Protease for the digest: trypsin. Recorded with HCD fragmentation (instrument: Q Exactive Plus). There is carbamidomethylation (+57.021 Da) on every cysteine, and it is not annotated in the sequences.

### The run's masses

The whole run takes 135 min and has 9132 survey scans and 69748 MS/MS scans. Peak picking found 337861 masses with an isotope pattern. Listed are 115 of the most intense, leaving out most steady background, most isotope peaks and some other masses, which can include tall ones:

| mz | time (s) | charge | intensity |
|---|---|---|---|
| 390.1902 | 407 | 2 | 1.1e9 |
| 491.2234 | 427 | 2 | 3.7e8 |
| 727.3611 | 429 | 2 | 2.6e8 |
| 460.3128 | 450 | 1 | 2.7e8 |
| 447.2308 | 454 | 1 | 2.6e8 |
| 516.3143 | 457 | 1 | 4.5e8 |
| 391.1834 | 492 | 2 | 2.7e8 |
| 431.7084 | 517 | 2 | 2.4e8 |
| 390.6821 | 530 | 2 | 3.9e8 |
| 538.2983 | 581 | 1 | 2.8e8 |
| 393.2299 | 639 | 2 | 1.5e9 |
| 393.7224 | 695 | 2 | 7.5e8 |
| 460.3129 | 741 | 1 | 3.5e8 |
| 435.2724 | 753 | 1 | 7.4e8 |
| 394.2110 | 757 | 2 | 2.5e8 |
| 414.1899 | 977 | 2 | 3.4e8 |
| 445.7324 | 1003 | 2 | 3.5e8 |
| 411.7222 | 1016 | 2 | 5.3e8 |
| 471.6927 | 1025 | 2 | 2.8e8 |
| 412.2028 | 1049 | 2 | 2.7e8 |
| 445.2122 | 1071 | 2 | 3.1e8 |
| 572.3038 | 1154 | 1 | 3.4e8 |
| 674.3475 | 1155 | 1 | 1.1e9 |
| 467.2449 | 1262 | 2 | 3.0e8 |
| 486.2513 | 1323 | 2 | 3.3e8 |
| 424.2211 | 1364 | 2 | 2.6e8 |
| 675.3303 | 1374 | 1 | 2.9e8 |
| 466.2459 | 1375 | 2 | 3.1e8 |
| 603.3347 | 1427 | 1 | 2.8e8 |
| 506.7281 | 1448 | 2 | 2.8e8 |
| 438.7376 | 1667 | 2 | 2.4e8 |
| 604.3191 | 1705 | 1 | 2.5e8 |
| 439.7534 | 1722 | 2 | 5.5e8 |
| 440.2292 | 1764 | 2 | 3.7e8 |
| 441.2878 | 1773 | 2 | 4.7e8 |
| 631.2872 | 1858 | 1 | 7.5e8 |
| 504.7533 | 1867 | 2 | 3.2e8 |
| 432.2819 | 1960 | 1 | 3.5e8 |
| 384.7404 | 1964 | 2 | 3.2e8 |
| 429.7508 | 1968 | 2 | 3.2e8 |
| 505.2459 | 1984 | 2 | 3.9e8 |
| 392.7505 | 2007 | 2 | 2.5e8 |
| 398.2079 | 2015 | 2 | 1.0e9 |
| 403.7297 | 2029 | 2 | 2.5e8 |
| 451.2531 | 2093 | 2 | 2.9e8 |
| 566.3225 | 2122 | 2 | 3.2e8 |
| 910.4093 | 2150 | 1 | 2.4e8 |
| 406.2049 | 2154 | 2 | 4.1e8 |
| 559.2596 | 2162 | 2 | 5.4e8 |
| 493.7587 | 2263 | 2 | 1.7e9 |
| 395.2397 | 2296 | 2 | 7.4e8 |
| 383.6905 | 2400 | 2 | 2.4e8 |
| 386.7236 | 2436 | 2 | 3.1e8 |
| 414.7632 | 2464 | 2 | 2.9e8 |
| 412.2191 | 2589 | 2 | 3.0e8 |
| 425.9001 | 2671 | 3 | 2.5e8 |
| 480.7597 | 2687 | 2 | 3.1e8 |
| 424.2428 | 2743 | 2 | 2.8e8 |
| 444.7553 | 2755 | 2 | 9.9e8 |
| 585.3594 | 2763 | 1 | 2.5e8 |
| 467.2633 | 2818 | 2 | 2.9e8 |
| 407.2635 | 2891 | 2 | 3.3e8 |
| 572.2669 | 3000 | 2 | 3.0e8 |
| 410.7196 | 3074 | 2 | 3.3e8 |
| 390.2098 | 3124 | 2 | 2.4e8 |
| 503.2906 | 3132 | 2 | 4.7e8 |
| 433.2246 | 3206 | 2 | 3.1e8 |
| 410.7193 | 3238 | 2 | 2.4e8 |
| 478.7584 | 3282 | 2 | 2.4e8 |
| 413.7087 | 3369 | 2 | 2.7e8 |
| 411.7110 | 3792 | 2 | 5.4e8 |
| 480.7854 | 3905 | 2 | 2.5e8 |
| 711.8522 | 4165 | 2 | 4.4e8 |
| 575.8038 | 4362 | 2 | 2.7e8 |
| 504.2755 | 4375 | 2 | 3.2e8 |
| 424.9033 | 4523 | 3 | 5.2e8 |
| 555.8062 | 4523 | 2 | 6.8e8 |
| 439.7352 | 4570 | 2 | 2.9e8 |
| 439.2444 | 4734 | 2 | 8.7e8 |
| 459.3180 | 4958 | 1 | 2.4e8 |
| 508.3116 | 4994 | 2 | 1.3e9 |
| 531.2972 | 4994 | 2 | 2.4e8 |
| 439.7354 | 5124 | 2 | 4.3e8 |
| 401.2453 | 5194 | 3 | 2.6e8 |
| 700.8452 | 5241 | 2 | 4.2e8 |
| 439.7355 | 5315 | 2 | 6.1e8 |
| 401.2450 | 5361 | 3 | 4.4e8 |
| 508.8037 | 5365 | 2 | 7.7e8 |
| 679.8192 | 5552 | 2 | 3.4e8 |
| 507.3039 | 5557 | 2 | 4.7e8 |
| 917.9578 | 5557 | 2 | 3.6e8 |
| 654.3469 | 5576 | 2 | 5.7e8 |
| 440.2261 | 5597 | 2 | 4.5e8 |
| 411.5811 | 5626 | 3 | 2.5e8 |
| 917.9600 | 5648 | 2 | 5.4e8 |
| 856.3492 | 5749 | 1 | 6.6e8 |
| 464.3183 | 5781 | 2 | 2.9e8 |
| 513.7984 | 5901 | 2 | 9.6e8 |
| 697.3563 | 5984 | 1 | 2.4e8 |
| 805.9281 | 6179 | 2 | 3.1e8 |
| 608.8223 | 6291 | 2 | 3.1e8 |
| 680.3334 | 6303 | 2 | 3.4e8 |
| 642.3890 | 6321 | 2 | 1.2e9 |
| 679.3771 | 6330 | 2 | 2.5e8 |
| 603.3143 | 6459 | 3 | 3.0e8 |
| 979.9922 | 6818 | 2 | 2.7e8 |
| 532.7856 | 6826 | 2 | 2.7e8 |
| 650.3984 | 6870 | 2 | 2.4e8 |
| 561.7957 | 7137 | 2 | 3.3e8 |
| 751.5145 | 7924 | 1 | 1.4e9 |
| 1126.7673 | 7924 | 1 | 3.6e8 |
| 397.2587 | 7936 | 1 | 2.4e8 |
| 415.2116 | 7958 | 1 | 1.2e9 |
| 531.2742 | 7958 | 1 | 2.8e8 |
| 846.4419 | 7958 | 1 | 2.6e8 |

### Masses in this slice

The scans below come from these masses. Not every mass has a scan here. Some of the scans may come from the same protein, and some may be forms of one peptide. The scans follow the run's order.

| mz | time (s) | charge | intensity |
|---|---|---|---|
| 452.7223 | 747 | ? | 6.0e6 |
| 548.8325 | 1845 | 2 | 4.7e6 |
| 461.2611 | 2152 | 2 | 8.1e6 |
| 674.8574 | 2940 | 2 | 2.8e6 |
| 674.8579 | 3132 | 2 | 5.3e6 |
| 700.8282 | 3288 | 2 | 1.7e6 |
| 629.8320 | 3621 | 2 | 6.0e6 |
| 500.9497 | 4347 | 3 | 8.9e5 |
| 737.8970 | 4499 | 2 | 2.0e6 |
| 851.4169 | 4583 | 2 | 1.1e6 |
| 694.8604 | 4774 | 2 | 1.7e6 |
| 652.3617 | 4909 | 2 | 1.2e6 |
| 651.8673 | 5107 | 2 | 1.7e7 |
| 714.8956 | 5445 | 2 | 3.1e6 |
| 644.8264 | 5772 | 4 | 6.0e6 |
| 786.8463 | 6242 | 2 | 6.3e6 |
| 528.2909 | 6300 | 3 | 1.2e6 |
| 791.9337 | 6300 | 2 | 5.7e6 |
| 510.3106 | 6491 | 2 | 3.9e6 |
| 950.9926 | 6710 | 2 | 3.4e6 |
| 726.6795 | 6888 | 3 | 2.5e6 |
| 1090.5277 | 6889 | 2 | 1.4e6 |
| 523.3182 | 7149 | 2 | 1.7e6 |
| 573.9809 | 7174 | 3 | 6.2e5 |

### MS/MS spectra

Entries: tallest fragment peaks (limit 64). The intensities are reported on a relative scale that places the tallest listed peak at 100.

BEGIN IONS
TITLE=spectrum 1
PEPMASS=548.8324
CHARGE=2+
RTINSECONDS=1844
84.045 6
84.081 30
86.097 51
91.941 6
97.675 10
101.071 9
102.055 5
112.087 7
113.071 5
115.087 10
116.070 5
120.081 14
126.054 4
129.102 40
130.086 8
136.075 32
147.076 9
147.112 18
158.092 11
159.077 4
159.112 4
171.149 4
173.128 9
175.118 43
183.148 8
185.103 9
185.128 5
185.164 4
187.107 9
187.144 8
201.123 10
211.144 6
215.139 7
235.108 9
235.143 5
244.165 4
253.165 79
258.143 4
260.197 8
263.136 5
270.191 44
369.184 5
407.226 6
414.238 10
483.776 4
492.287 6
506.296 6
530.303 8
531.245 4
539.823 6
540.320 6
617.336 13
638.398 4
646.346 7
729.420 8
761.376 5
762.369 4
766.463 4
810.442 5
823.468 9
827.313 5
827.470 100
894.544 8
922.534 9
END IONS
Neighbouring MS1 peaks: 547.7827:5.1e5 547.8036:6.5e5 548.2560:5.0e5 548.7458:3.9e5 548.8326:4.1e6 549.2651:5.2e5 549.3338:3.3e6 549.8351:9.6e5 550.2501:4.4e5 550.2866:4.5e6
Putative IDs:
1. IRPISAQGVR | 0.99
Fragment annotation: y1 at 175.12; y5 at 530.30; y6 at 617.34; y8 at 827.47; y8^2+ at 414.24; y9^2+ at 492.29; b2 at 270.19; b6 at 638.40; b7 at 766.46; b8 at 823.47; b9 at 922.53; y1-17 at 158.09; y8-17 at 810.44; y9-17^2+ at 483.78; b2-17 at 253.17; a9 at 894.54; prec-18^2+ at 539.82; prec-17^2+ at 540.32; int SA at 159.08; int IS-28 at 173.13; int PI-28 at 183.15; int IS at 201.12; int PI at 211.14; imm(Q-17) at 84.05; imm(L/I) at 86.10; imm(Q) at 101.07; imm(R-17) at 112.09

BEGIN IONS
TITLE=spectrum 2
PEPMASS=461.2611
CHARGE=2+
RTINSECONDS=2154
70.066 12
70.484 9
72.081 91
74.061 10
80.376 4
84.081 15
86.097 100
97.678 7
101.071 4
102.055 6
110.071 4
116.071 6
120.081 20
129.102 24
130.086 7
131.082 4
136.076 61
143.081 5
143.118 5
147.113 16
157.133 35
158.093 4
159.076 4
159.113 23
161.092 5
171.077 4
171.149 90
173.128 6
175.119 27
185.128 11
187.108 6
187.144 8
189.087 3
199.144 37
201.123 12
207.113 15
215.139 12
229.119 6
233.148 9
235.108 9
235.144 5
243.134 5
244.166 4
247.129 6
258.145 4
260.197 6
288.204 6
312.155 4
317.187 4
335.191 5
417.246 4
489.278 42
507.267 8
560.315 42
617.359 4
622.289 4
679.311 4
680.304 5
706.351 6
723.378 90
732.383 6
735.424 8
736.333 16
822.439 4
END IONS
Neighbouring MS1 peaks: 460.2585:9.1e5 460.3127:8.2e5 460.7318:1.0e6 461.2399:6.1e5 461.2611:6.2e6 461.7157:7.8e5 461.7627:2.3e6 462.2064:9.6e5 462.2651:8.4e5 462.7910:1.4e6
Putative IDs:
1. VVYAGSGLR | 0.99
Fragment annotation: y1 at 175.12; y2 at 288.20; y5 at 489.28; y6 at 560.32; y7 at 723.38; y8 at 822.44; b2 at 199.14; y1-17 at 158.09; y7-17 at 706.35; a2 at 171.15; int YA-28 at 207.11; int YA at 235.11; int SGL at 258.15; imm(V) at 72.08; imm(L/I) at 86.10; imm(Y) at 136.08

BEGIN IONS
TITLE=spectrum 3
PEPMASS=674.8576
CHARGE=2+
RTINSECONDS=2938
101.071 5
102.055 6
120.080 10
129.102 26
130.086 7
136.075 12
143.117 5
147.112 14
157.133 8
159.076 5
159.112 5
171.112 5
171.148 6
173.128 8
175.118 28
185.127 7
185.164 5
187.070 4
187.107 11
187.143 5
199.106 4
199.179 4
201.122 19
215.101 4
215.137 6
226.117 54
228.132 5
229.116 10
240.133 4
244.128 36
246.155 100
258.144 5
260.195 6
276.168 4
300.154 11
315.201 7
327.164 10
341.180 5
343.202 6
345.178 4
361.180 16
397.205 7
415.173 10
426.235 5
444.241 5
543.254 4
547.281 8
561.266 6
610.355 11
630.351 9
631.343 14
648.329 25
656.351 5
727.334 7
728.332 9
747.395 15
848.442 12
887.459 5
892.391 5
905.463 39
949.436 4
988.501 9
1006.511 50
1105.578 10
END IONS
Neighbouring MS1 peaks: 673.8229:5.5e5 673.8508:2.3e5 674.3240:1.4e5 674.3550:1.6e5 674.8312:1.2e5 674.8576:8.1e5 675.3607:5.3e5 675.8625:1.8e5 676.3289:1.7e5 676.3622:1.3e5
Putative IDs:
1. GSVVTGTVTSVDAR | 0.99
Fragment annotation: y1 at 175.12; y2 at 246.16; y3 at 361.18; y5 at 547.28; y6 at 648.33; y7 at 747.40; y8 at 848.44; y9 at 905.46; y10 at 1006.51; y11 at 1105.58; b3 at 244.13; b5 at 444.24; y9-18 at 887.46; y10-18 at 988.50; b3-18 at 226.12; b5-18 at 426.24; int TG at 159.08; int SV-28 at 159.11; int VT-28 at 173.13; int DA at 187.07; int SV at 187.11; int VT at 201.12; int VD at 215.10; int VTG-18 at 240.13; int VTG at 258.14

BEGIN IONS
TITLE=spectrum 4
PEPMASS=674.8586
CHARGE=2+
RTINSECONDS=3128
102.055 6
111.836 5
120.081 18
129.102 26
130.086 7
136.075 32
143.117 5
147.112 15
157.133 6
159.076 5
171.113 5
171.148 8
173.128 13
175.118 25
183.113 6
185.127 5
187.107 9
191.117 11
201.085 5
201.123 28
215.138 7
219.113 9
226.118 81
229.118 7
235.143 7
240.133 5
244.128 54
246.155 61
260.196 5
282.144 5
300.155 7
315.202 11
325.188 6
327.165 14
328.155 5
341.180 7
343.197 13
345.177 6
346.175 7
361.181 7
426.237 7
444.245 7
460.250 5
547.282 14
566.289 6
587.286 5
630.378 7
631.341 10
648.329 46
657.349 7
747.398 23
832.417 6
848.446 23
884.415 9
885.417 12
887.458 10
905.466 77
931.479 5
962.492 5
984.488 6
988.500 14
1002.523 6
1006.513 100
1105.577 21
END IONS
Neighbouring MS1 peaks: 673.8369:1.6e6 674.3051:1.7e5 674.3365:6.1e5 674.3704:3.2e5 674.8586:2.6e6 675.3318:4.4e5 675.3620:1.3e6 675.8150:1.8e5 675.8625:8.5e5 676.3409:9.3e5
Same precursor as scan 3, but 3 min later. The peaks in common include that scan's y3, y5, y6, y7, y8, y9, y10 and y11.
Putative IDs:
1. GSVVTGTVTSVDAR | 0.99
Fragment annotation: y1 at 175.12; y2 at 246.16; y3 at 361.18; y4 at 460.25; y5 at 547.28; y6 at 648.33; y7 at 747.40; y8 at 848.45; y9 at 905.47; y10 at 1006.51; y11 at 1105.58; b3 at 244.13; b4 at 343.20; b5 at 444.25; y9-18 at 887.46; y10-18 at 988.50; b3-18 at 226.12; b4-18 at 325.19; b5-18 at 426.24; a4 at 315.20; int TG at 159.08; int VT-28 at 173.13; int VT-18 at 183.11; int SV at 187.11; int VT at 201.12

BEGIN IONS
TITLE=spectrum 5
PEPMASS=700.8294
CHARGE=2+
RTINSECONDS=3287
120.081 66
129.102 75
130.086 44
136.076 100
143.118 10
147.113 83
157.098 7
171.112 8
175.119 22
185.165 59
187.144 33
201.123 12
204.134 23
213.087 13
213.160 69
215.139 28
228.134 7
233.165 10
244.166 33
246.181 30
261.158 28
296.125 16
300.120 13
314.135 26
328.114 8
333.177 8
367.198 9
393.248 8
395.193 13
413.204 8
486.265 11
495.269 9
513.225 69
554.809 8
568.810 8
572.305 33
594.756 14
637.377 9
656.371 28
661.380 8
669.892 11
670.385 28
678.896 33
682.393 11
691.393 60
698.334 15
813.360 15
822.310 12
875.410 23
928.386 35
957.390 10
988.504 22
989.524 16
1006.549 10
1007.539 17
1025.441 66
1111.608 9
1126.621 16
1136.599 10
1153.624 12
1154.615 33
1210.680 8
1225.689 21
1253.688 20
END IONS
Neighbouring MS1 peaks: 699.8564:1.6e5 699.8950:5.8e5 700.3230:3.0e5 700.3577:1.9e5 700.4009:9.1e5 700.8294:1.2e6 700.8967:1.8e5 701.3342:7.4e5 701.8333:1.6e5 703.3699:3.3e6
Putative IDs:
1. VLYPN[+0.9840]DTTYEGK | 0.99
Fragment annotation: y1 at 147.11; y2 at 204.13; y3 at 333.18; y6 at 698.33; y7 at 813.36; y8 at 928.39; y9 at 1025.44; y9^2+ at 513.23; y10^2+ at 594.76; b2 at 213.16; y1-18 at 129.10; y1-17 at 130.09; a2 at 185.17; int PN[+0.9840]D at 328.11; imm(Y) at 136.08

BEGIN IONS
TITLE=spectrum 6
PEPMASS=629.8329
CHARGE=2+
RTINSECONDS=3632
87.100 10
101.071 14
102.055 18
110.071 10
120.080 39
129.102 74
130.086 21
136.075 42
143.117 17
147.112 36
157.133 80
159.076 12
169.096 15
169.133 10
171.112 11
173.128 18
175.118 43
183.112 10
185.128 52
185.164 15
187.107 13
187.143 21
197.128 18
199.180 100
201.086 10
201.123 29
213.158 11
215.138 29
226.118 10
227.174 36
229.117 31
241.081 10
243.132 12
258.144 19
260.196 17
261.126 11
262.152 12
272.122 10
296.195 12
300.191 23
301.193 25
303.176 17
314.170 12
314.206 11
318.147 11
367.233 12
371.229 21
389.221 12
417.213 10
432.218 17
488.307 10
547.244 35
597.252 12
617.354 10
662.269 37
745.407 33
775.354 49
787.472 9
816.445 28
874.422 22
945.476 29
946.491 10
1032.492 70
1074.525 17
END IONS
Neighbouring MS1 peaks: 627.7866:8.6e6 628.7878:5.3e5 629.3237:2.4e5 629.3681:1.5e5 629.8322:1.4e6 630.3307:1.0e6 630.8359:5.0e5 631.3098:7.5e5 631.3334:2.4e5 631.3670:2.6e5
Putative IDs:
1. ALEEAGAEVELK | 0.99
Fragment annotation: y1 at 147.11; y2 at 260.20; y4 at 488.31; y5 at 617.35; y7 at 745.41; y8 at 816.45; y10 at 1074.53; b2 at 185.13; b3 at 314.17; y1-18 at 129.10; y1-17 at 130.09; y3-18 at 371.23; a2 at 157.13; imm(E) at 102.06

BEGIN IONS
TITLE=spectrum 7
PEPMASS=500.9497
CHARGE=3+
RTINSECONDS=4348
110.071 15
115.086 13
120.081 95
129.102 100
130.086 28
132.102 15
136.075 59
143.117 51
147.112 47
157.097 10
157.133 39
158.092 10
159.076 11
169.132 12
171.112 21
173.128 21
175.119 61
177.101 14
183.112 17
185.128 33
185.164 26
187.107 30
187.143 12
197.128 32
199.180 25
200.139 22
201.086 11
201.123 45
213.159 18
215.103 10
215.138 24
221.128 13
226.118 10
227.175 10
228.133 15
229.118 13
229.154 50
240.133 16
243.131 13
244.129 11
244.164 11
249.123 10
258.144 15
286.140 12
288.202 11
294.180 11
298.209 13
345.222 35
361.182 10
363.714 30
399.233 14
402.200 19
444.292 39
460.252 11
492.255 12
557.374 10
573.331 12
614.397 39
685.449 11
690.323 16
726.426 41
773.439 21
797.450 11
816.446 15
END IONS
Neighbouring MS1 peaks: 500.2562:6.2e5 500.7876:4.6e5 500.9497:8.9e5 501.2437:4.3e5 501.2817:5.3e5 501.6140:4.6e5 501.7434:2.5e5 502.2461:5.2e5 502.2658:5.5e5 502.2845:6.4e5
Putative IDs: none found

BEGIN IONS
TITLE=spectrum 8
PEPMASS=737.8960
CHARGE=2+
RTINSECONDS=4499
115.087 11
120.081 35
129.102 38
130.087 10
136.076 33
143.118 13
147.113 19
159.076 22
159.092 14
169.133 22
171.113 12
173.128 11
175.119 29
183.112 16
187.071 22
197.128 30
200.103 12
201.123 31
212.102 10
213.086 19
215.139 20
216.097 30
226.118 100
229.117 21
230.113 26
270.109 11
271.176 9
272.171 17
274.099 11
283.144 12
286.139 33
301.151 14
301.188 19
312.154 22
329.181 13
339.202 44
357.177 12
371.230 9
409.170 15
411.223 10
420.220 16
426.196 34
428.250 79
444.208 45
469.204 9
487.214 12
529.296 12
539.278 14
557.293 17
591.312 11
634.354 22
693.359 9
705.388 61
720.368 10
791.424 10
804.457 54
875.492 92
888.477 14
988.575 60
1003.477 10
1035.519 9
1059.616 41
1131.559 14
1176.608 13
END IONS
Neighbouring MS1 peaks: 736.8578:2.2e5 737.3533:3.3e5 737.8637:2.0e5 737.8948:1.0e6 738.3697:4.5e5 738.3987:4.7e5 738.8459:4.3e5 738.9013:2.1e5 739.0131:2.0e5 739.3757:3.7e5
Putative IDs:
1. GETQALAVATLGTSR | 0.99
Fragment annotation: y1 at 175.12; y4 at 420.22; y6 at 634.35; y7 at 705.39; y8 at 804.46; y9 at 875.49; y10 at 988.58; y11 at 1059.62; b2 at 187.07; b5 at 487.21; b3-18 at 270.11; b5-18 at 469.20; a2 at 159.08; int TQA at 301.15

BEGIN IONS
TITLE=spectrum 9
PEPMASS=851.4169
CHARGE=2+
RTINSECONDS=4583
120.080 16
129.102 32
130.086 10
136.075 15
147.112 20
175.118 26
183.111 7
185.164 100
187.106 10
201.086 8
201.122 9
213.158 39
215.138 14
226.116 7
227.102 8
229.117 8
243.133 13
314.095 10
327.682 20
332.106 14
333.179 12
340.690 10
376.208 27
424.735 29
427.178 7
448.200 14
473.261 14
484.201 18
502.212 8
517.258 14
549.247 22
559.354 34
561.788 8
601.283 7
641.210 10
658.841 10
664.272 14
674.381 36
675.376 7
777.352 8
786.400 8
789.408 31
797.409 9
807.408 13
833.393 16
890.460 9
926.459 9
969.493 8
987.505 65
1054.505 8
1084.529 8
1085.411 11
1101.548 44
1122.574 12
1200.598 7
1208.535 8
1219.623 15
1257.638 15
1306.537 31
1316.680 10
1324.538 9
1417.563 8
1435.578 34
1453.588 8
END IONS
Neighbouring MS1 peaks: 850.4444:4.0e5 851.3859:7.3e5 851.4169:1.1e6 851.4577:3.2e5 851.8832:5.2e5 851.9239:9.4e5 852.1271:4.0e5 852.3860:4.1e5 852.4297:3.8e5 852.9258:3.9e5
Putative IDs: unidentified

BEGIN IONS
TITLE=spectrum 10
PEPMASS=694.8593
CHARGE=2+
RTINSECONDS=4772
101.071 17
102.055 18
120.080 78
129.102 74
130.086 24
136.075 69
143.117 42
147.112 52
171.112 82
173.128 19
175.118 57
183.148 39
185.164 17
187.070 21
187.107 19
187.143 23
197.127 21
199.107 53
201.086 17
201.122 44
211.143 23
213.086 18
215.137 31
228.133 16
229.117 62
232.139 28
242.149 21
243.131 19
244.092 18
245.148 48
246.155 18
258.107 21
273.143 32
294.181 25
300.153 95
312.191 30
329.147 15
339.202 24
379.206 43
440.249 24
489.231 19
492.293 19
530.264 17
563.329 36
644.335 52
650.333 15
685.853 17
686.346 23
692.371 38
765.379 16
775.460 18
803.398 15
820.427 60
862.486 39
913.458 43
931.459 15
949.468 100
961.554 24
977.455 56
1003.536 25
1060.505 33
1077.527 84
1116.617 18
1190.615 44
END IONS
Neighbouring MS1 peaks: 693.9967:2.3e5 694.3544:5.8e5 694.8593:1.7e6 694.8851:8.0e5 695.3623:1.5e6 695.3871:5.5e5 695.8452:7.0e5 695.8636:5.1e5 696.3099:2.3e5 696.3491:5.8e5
Putative IDs:
1. TPLQEQEAIFGR | 0.99
Fragment annotation: y1 at 175.12; y2 at 232.14; y3 at 379.21; y4 at 492.29; y5 at 563.33; y6 at 692.37; y7 at 820.43; y8 at 949.47; y9 at 1077.53; y10 at 1190.62; y11^2+ at 644.34; b2 at 199.11; b3 at 312.19; b4 at 440.25; y7-17 at 803.40; y8-18 at 931.46; y9-17 at 1060.51; y9-18^2+ at 530.26; b3-18 at 294.18; a2 at 171.11; prec-18^2+ at 685.85; prec-17^2+ at 686.35; int PL-28 at 183.15; int EA at 201.09; int PL at 211.14; int LQ at 242.15; int QE at 258.11; int PLQ at 339.20; imm(Q) at 101.07; imm(E) at 102.06; imm(F) at 120.08

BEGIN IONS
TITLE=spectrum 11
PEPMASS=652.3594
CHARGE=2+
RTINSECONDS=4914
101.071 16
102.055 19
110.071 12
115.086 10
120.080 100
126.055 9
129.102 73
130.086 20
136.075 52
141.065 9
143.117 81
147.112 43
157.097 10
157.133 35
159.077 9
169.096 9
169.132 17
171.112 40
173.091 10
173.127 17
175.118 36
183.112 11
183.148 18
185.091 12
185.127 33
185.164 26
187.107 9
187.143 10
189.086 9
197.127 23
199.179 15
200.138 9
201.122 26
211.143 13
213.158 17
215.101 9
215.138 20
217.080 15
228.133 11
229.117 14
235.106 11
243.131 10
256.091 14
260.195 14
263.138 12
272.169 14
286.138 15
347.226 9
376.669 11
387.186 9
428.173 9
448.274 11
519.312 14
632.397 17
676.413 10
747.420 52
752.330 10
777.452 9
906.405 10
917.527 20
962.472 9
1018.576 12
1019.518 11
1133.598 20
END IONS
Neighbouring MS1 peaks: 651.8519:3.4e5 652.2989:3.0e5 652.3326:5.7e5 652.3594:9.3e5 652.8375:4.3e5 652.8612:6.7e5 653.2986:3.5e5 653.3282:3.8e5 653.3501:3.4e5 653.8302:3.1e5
Putative IDs:
1. AVDTGIN[+0.9840]LATSLK | 0.99
Fragment annotation: y1 at 147.11; y2 at 260.20; y3 at 347.23; y4 at 448.27; y5 at 519.31; y6 at 632.40; y7 at 747.42; y9 at 917.53; y10 at 1018.58; y11 at 1133.60; b2 at 171.11; b3 at 286.14; b4 at 387.19; y1-18 at 129.10; y1-17 at 130.09; a2 at 143.12

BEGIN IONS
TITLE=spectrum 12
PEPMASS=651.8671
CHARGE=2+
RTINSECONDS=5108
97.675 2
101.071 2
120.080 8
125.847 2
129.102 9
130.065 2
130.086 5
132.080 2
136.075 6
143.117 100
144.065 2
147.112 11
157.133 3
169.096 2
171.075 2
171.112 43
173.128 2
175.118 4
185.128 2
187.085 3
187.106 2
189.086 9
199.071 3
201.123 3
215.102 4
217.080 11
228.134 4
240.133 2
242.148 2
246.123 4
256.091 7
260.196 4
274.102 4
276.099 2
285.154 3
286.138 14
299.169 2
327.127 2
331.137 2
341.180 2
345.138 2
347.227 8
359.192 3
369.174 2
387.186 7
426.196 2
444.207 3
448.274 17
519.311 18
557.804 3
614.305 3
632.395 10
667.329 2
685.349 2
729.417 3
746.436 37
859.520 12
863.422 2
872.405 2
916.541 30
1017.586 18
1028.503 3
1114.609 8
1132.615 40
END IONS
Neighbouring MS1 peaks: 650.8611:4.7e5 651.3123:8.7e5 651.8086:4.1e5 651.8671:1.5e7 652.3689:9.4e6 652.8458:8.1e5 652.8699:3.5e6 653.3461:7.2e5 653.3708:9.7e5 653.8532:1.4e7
Compared with scan 11, the neutral mass is about 0.98 Da lighter. The peaks in common include that scan's b3, b4, y1, y2, y3, y4, y5 and y6. Shifted by that mass: that scan's y7 to 746.44, y9 to 916.54, y10 to 1017.59, y11 to 1132.62.
Putative IDs:
1. AVDTGINLATSLK | 0.99
Fragment annotation: y1 at 147.11; y2 at 260.20; y3 at 347.23; y4 at 448.27; y5 at 519.31; y6 at 632.40; y7 at 746.44; y8 at 859.52; y9 at 916.54; y10 at 1017.59; y11 at 1132.62; b2 at 171.11; b3 at 286.14; b4 at 387.19; b5 at 444.21; y1-18 at 129.10; y1-17 at 130.09; y7-17 at 729.42; y11-18 at 1114.61; y11-18^2+ at 557.80; b4-18 at 369.17; b5-18 at 426.20; a2 at 143.12; a4 at 359.19; int LA-28 at 157.13; int TS-18 at 171.08; int SL-28 at 173.13; int LA at 185.13; int VD-28 at 187.11; int TS at 189.09; int DT-18 at 199.07; int SL at 201.12; int VD at 215.10; int DT at 217.08; int IN at 228.13; int DTG-18 at 256.09; int DTG at 274.10; int GIN at 285.15; int NLA at 299.17

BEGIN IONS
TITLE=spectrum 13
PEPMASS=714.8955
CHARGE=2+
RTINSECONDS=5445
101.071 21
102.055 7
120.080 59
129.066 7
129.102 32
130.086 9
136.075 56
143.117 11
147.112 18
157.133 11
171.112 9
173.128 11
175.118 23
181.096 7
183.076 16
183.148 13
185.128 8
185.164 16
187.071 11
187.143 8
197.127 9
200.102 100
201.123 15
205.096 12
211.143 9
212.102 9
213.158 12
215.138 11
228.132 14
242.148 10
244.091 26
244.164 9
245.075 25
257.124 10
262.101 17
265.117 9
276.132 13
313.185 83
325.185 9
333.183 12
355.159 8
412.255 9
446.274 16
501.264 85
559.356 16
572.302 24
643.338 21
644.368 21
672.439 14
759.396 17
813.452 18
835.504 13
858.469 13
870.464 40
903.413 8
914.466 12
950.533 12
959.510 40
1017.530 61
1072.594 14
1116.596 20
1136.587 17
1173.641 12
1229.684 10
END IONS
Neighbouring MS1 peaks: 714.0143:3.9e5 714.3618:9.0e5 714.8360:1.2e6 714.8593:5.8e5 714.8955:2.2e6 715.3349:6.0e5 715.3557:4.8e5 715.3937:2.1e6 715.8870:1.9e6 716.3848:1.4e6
Putative IDs:
1. AQLVFGGIAAPAGEK | 0.99
Fragment annotation: y1 at 147.11; y5 at 501.26; y6 at 572.30; y7 at 643.34; y10 at 870.46; y11 at 1017.53; y12 at 1116.60; y13 at 1229.68; b2 at 200.10; b3 at 313.19; b4 at 412.26; y1-18 at 129.10; y1-17 at 130.09; b2-17 at 183.08; int AG at 129.07; int GI-28 at 143.12; int IA-28 at 157.13; int GI at 171.11; int IA at 185.13; int LV-28 at 185.16; int GE at 187.07; int FG at 205.10; int LV at 213.16; int GGI at 228.13; int QL at 242.15; int PAGE at 355.16; imm(Q) at 101.07; imm(E) at 102.06; imm(F) at 120.08

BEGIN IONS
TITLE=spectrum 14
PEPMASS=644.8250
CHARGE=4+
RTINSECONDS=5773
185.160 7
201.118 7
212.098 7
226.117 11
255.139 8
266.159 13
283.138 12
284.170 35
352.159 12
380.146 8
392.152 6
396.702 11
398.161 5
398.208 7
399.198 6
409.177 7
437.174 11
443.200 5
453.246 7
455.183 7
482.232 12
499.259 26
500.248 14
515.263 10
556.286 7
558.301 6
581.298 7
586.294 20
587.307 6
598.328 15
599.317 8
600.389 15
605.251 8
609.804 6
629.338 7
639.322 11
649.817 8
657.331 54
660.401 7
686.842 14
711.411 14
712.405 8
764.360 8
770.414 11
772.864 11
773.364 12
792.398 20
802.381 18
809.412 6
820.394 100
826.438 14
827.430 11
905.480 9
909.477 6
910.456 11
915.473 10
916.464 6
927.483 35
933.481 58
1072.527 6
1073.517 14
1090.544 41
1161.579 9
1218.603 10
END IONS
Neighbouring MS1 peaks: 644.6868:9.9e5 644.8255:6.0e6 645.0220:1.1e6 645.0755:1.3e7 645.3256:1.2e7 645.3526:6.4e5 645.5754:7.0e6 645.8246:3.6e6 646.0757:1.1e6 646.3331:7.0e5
Putative IDs: none found

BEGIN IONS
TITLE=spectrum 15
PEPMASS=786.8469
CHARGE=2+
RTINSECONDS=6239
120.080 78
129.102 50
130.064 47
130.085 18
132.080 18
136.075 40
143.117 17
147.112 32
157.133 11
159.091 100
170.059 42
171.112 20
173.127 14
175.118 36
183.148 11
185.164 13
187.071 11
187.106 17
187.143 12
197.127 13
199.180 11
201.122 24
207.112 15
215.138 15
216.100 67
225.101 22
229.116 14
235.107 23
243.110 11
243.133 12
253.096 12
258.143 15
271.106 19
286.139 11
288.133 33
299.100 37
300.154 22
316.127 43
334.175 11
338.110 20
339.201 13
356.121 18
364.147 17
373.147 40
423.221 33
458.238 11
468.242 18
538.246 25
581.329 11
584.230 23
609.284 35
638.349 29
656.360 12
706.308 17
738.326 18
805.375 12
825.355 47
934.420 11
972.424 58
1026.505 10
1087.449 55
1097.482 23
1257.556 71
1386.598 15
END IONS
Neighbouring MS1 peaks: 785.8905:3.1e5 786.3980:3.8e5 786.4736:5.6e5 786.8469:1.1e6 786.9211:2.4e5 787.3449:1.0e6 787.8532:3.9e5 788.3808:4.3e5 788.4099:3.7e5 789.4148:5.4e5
Putative IDs:
1. WEGLDFSEADFEK | 0.99
Fragment annotation: y1 at 147.11; y3 at 423.22; y4 at 538.25; y5 at 609.28; y6 at 738.33; y7 at 825.36; y8 at 972.42; y9 at 1087.45; y11 at 1257.56; y12 at 1386.60; b2 at 316.13; b3 at 373.15; y1-18 at 129.10; y1-17 at 130.09; y2-18 at 258.14; a2 at 288.13; int GL-28 at 143.12; int GL at 171.11; int EG at 187.07; int LD-28 at 201.12; int FS-28 at 207.11; int LD at 229.12; int FS at 235.11; int GLD at 286.14; int EGL at 300.15; int FSE at 364.15; imm(F) at 120.08; imm(W) at 159.09

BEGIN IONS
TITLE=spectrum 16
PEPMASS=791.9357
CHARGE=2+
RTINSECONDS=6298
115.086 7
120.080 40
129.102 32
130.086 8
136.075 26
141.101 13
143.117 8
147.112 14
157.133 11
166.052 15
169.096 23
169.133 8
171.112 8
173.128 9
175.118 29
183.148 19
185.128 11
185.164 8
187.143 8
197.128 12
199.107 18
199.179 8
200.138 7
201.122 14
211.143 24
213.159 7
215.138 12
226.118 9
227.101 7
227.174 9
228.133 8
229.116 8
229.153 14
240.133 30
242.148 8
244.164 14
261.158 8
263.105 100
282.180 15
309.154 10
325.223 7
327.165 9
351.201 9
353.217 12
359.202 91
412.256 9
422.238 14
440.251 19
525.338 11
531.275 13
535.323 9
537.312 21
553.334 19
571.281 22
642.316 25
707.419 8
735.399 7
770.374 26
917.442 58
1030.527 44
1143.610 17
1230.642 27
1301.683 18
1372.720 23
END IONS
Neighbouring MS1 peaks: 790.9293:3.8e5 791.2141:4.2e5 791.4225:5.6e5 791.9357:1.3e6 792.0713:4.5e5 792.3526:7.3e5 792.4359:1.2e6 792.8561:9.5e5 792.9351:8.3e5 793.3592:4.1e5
Putative IDs:
1. LPAASLLFQAPDPSR | 0.99
Fragment annotation: y1 at 175.12; y3 at 359.20; y5 at 571.28; y6 at 642.32; y7 at 770.37; y8 at 917.44; y9 at 1030.53; y10 at 1143.61; y11 at 1230.64; y12 at 1301.68; y13 at 1372.72; b2 at 211.14; b3 at 282.18; b4 at 353.22; b5 at 440.25; b6 at 553.33; b5-18 at 422.24; b6-18 at 535.32; a2 at 183.15; a4 at 325.22; a5 at 412.26; a6 at 525.34; int PA-28 at 141.10; int PA at 169.10; int SL-28 at 173.13; int LL-28 at 199.18; int SL at 201.12; int LL at 227.17; int PAA at 240.13; int LF at 261.16; int PAAS at 327.17; imm(F) at 120.08

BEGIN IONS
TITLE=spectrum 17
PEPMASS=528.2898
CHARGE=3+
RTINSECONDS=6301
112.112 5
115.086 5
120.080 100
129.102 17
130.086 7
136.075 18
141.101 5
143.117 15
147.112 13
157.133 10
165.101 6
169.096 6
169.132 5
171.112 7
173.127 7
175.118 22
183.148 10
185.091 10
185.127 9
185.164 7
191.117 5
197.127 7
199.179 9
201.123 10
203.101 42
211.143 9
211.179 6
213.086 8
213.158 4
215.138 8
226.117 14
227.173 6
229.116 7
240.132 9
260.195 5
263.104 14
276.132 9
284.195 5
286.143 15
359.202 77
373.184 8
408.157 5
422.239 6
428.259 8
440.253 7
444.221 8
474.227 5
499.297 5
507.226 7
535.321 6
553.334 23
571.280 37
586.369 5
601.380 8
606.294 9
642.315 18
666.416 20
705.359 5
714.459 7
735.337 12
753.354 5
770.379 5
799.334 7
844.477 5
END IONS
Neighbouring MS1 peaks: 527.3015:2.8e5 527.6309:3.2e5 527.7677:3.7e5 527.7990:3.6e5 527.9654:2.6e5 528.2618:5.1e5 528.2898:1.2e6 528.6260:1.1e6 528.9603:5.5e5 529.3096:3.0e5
Same neutral mass as scan 16, in a different charge state and at about the same time. The peaks in common include that scan's b2, b5, b6, y1, y3, y5, y6 and y7.
Putative IDs:
1. LPAASLLFQAPDPSR | 0.99
Fragment annotation: y1 at 175.12; y3 at 359.20; y4 at 474.23; y5 at 571.28; y5^2+ at 286.14; y6 at 642.32; y7 at 770.38; b2 at 211.14; b5 at 440.25; b6 at 553.33; b7 at 666.42; y7-17 at 753.35; b5-18 at 422.24; b6-18 at 535.32; a2 at 183.15; int PA-28 at 141.10; int PA at 169.10; int SL-28 at 173.13; int PS at 185.09; int LL-28 at 199.18; int SL at 201.12; int PD at 213.09; int LL at 227.17; int PAA at 240.13; int FQ at 276.13; int FQAP at 444.22; imm(F) at 120.08

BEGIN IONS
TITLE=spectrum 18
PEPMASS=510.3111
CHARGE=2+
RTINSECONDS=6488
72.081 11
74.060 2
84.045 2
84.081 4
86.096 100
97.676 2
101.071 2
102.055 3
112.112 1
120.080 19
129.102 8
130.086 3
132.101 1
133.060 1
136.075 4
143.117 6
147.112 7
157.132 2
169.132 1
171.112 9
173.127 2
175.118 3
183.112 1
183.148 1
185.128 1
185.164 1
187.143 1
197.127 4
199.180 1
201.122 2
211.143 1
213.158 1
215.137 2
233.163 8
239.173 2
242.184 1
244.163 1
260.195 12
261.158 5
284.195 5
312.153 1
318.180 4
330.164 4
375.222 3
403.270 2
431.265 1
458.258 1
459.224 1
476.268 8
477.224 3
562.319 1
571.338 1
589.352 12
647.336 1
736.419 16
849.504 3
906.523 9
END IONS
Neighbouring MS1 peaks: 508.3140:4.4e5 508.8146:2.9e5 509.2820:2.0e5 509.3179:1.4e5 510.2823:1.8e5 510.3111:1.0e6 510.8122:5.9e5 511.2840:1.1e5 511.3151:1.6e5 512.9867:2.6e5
Putative IDs:
1. LGLFLTDLK | 0.99
Fragment annotation: y1 at 147.11; y2 at 260.20; y3 at 375.22; y4 at 476.27; y5 at 589.35; y6 at 736.42; y7 at 849.50; y8 at 906.52; b2 at 171.11; b3 at 284.20; b4 at 431.27; y1-18 at 129.10; y1-17 at 130.09; y2-18 at 242.18; y4-18 at 458.26; y5-18 at 571.34; a2 at 143.12; a4 at 403.27; int LT-28 at 187.14; int LT-18 at 197.13; int LT at 215.14; int LF-28 at 233.16; int LF at 261.16; int LTD-18 at 312.15; int GLF at 318.18; int LTD at 330.16; imm(T) at 74.06; imm(K-17) at 84.08; imm(L/I) at 86.10; imm(F) at 120.08

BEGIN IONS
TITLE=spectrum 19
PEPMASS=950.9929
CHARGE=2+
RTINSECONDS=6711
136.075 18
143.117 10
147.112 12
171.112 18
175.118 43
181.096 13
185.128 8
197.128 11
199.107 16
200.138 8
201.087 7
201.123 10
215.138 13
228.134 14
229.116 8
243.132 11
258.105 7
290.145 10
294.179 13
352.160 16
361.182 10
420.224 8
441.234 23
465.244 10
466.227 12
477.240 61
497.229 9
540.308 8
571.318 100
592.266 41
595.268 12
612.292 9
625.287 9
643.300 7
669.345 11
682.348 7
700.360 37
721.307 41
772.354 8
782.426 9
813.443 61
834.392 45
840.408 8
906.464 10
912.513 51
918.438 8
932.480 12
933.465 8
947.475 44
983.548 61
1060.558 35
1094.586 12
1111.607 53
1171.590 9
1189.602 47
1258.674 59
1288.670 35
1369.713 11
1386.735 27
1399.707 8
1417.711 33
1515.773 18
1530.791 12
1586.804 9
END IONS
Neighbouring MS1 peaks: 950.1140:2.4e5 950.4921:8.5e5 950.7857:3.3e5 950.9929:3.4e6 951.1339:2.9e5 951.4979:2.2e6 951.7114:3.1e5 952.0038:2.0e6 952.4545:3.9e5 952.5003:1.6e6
Putative IDs:
1. GLGSAEQFQAVLEPLADR | 0.99
Fragment annotation: y1 at 175.12; y2 at 290.15; y3 at 361.18; y5 at 571.32; y6 at 700.36; y7 at 813.44; y8 at 912.51; y9 at 983.55; y10 at 1111.61; y11 at 1258.67; y12 at 1386.74; y13 at 1515.77; y14 at 1586.80; b2 at 171.11; b3 at 228.13; b7 at 643.30; y6-18 at 682.35; y10-17 at 1094.59; y12-17 at 1369.71; b6-18 at 497.23; b7-18 at 625.29; b8-18 at 772.35; a2 at 143.12; a3 at 200.14; int LA at 185.13; int AE at 201.09; int LE-28 at 215.14; int LE at 243.13; int EQ at 258.11

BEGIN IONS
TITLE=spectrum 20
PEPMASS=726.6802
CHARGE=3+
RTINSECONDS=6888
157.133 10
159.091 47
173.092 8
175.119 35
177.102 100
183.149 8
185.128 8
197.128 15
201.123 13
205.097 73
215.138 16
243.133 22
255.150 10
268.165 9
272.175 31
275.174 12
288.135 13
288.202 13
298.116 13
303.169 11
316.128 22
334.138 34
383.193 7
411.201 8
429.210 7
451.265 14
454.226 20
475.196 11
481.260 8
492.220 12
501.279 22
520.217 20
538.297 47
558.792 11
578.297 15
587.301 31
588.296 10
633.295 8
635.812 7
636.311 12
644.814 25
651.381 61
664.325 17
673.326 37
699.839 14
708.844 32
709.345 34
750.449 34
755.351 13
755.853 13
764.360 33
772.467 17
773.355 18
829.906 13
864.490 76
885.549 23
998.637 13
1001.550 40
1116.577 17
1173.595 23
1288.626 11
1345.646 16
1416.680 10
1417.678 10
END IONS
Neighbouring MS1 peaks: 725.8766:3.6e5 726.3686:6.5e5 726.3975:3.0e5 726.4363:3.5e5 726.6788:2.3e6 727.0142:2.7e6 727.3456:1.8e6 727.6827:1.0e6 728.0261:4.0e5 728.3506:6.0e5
Putative IDs:
1. GFEWIEAGDGDHNVLSYLR | 0.99
Fragment annotation: y1 at 175.12; y2 at 288.20; y3 at 451.27; y4 at 538.30; y5 at 651.38; y6 at 750.45; y7 at 864.49; y8 at 1001.55; y8^2+ at 501.28; y9 at 1116.58; y9^2+ at 558.79; y10 at 1173.60; y10^2+ at 587.30; y11 at 1288.63; y11^2+ at 644.81; y12 at 1345.65; y12^2+ at 673.33; y13 at 1416.68; y13^2+ at 708.84; y15^2+ at 829.91; b2 at 205.10; b3 at 334.14; b4 at 520.22; b5 at 633.30; y10-18^2+ at 578.30; y11-18^2+ at 635.81; y12-18^2+ at 664.33; y13-18^2+ at 699.84; y14-18^2+ at 764.36; b3-18 at 316.13; a2 at 177.10; a4 at 492.22; int LS at 201.12; int IE-28 at 215.14; int IE at 243.13; int EWI-18 at 411.20; int EWI at 429.21; imm(W) at 159.09; y13^2+ 13C at 709.35; y13 13C at 1417.68

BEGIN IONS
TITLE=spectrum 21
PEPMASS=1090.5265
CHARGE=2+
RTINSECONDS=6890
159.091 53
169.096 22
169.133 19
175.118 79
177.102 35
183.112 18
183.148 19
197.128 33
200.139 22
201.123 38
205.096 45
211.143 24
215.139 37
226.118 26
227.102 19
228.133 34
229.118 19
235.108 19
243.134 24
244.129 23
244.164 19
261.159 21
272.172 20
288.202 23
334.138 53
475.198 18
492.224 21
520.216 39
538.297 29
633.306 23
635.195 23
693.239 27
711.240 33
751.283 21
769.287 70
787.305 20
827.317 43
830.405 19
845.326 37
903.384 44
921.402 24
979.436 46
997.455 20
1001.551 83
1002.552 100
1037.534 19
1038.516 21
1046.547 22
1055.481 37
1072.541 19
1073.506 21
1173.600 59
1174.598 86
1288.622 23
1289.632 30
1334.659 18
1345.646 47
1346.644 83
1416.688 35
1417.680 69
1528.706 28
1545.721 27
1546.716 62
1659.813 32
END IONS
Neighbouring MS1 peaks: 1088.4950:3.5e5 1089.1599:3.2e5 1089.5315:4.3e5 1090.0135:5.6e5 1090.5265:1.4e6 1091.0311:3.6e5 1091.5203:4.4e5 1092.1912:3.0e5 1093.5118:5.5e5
Putative IDs:
1. GFEWIEAGDGDHNVLSYLR at M+2 | 0.90
Fragment annotation: y1 at 175.12; y2 at 288.20; y4 at 538.30; y8 at 1001.55; y10 at 1173.60; y11 at 1288.62; y12 at 1345.65; y13 at 1416.69; y14 at 1545.72; b2 at 205.10; b3 at 334.14; b4 at 520.22; b5 at 633.31; y14-17 at 1528.71; a2 at 177.10; a4 at 492.22; imm(W) at 159.09; y8 13C at 1002.55; y10 13C at 1174.60; y11 13C at 1289.63; y12 13C at 1346.64; y13 13C at 1417.68; y14 13C at 1546.72

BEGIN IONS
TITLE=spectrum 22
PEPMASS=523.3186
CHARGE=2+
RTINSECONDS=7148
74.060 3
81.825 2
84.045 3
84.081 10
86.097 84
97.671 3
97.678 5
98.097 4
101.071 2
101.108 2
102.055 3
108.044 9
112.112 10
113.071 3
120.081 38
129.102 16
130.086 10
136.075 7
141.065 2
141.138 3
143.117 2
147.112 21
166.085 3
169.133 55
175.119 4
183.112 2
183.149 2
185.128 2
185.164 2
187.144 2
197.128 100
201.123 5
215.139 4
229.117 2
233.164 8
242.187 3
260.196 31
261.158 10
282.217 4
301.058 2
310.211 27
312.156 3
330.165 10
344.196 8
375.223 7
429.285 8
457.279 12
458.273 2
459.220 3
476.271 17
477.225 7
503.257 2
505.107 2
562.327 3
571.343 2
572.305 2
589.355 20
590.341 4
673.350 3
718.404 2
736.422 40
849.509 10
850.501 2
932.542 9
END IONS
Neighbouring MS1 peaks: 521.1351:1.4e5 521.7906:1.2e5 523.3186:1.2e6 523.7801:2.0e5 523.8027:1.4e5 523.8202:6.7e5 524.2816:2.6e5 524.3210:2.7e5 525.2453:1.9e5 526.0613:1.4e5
Against scan 18, the neutral mass is about 26.01 Da heavier. Recurring here: that scan's y1, y2, y3, y4, y5, y6 and y7. Moved by the same mass: that scan's b2 to 197.13, b3 to 310.21, b4 to 457.28.
Putative IDs:
1. [+26.0157]-LGLFLTDLK | 0.70
2. something else | 0.30
Fragment annotation: y1 at 147.11; y2 at 260.20; y3 at 375.22; y4 at 476.27; y5 at 589.36; y6 at 736.42; y7 at 849.51; b2 at 197.13; b3 at 310.21; b4 at 457.28; y1-18 at 129.10; y1-17 at 130.09; y2-18 at 242.19; y5-18 at 571.34; a1 at 112.11; a2 at 169.13; a3 at 282.22; a4 at 429.29; int LT-28 at 187.14; int DL-28 at 201.12; int LT at 215.14; int DL at 229.12; int LF-28 at 233.16; int LF at 261.16; int LTD-18 at 312.16; int LTD at 330.17; imm(T) at 74.06; imm(K-17) at 84.08; imm(L/I) at 86.10; imm(K) at 101.11; imm(F) at 120.08

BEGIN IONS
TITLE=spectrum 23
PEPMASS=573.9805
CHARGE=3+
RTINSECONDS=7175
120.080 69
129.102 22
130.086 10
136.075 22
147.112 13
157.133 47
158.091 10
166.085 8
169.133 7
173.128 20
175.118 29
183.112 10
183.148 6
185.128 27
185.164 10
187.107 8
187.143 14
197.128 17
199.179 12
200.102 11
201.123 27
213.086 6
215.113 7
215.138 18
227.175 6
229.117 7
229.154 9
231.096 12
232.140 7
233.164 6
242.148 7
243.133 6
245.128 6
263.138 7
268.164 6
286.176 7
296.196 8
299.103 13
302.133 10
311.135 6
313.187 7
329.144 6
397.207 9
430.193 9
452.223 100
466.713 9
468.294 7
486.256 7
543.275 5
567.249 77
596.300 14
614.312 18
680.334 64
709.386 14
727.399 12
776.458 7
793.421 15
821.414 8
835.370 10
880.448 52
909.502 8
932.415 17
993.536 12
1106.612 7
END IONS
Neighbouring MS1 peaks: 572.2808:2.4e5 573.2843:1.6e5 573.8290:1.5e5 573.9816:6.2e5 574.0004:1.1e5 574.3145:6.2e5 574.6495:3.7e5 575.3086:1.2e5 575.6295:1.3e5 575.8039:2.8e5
Putative IDs:
1. ALTEAQILSIIDGYGR | 0.99
Fragment annotation: y1 at 175.12; y2 at 232.14; y4 at 452.22; y5 at 567.25; y6 at 680.33; y7 at 793.42; y7^2+ at 397.21; y8 at 880.45; y9 at 993.54; y10 at 1106.61; b2 at 185.13; b3 at 286.18; b5 at 486.26; b6 at 614.31; b7 at 727.40; y1-17 at 158.09; y2-17 at 215.11; b3-18 at 268.16; b6-18 at 596.30; b7-18 at 709.39; b9-18 at 909.50; a2 at 157.13; int LS-28 at 173.13; int LS-18 at 183.11; int LT-28 at 187.14; int LT-18 at 197.13; int IL-28 at 199.18; int AQ at 200.10; int LS at 201.12; int TE-18 at 213.09; int LT at 215.14; int IL at 227.18; int ID at 229.12; int TE at 231.10; int QI at 242.15; int TEA at 302.13; int EAQ-18 at 311.14; int AQI at 313.19; int EAQ at 329.14; int TEAQ at 430.19; imm(Y) at 136.08

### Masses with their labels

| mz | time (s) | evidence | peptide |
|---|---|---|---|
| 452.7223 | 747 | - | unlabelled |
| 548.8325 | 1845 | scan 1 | IRPISAQGVR |
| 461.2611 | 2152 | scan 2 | VVYAGSGLR |
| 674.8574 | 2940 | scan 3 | GSVVTGTVTSVDAR |
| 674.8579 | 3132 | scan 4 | GSVVTGTVTSVDAR |
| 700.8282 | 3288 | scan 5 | VLYPN[+0.9840]DTTYEGK |
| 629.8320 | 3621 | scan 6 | ALEEAGAEVELK |
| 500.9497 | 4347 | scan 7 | unlabelled |
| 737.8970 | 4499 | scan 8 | GETQALAVATLGTSR |
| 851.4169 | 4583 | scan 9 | unlabelled |
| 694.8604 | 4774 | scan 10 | TPLQEQEAIFGR |
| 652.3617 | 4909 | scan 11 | AVDTGIN[+0.9840]LATSLK |
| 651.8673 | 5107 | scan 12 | AVDTGINLATSLK |
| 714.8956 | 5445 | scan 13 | AQLVFGGIAAPAGEK |
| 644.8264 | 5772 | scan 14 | unlabelled |
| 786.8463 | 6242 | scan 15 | WEGLDFSEADFEK |
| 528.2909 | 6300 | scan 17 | LPAASLLFQAPDPSR |
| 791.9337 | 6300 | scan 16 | LPAASLLFQAPDPSR |
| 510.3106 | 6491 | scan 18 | LGLFLTDLK |
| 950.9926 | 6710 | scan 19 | GLGSAEQFQAVLEPLADR |
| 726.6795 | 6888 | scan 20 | GFEWIEAGDGDHNVLSYLR |
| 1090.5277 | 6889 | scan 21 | GFEWIEAGDGDHNVLSYLR at M+2 |
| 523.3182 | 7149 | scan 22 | [+26.0157]-LGLFLTDLK (uncertain) |
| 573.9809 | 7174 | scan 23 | ALTEAQILSIIDGYGR |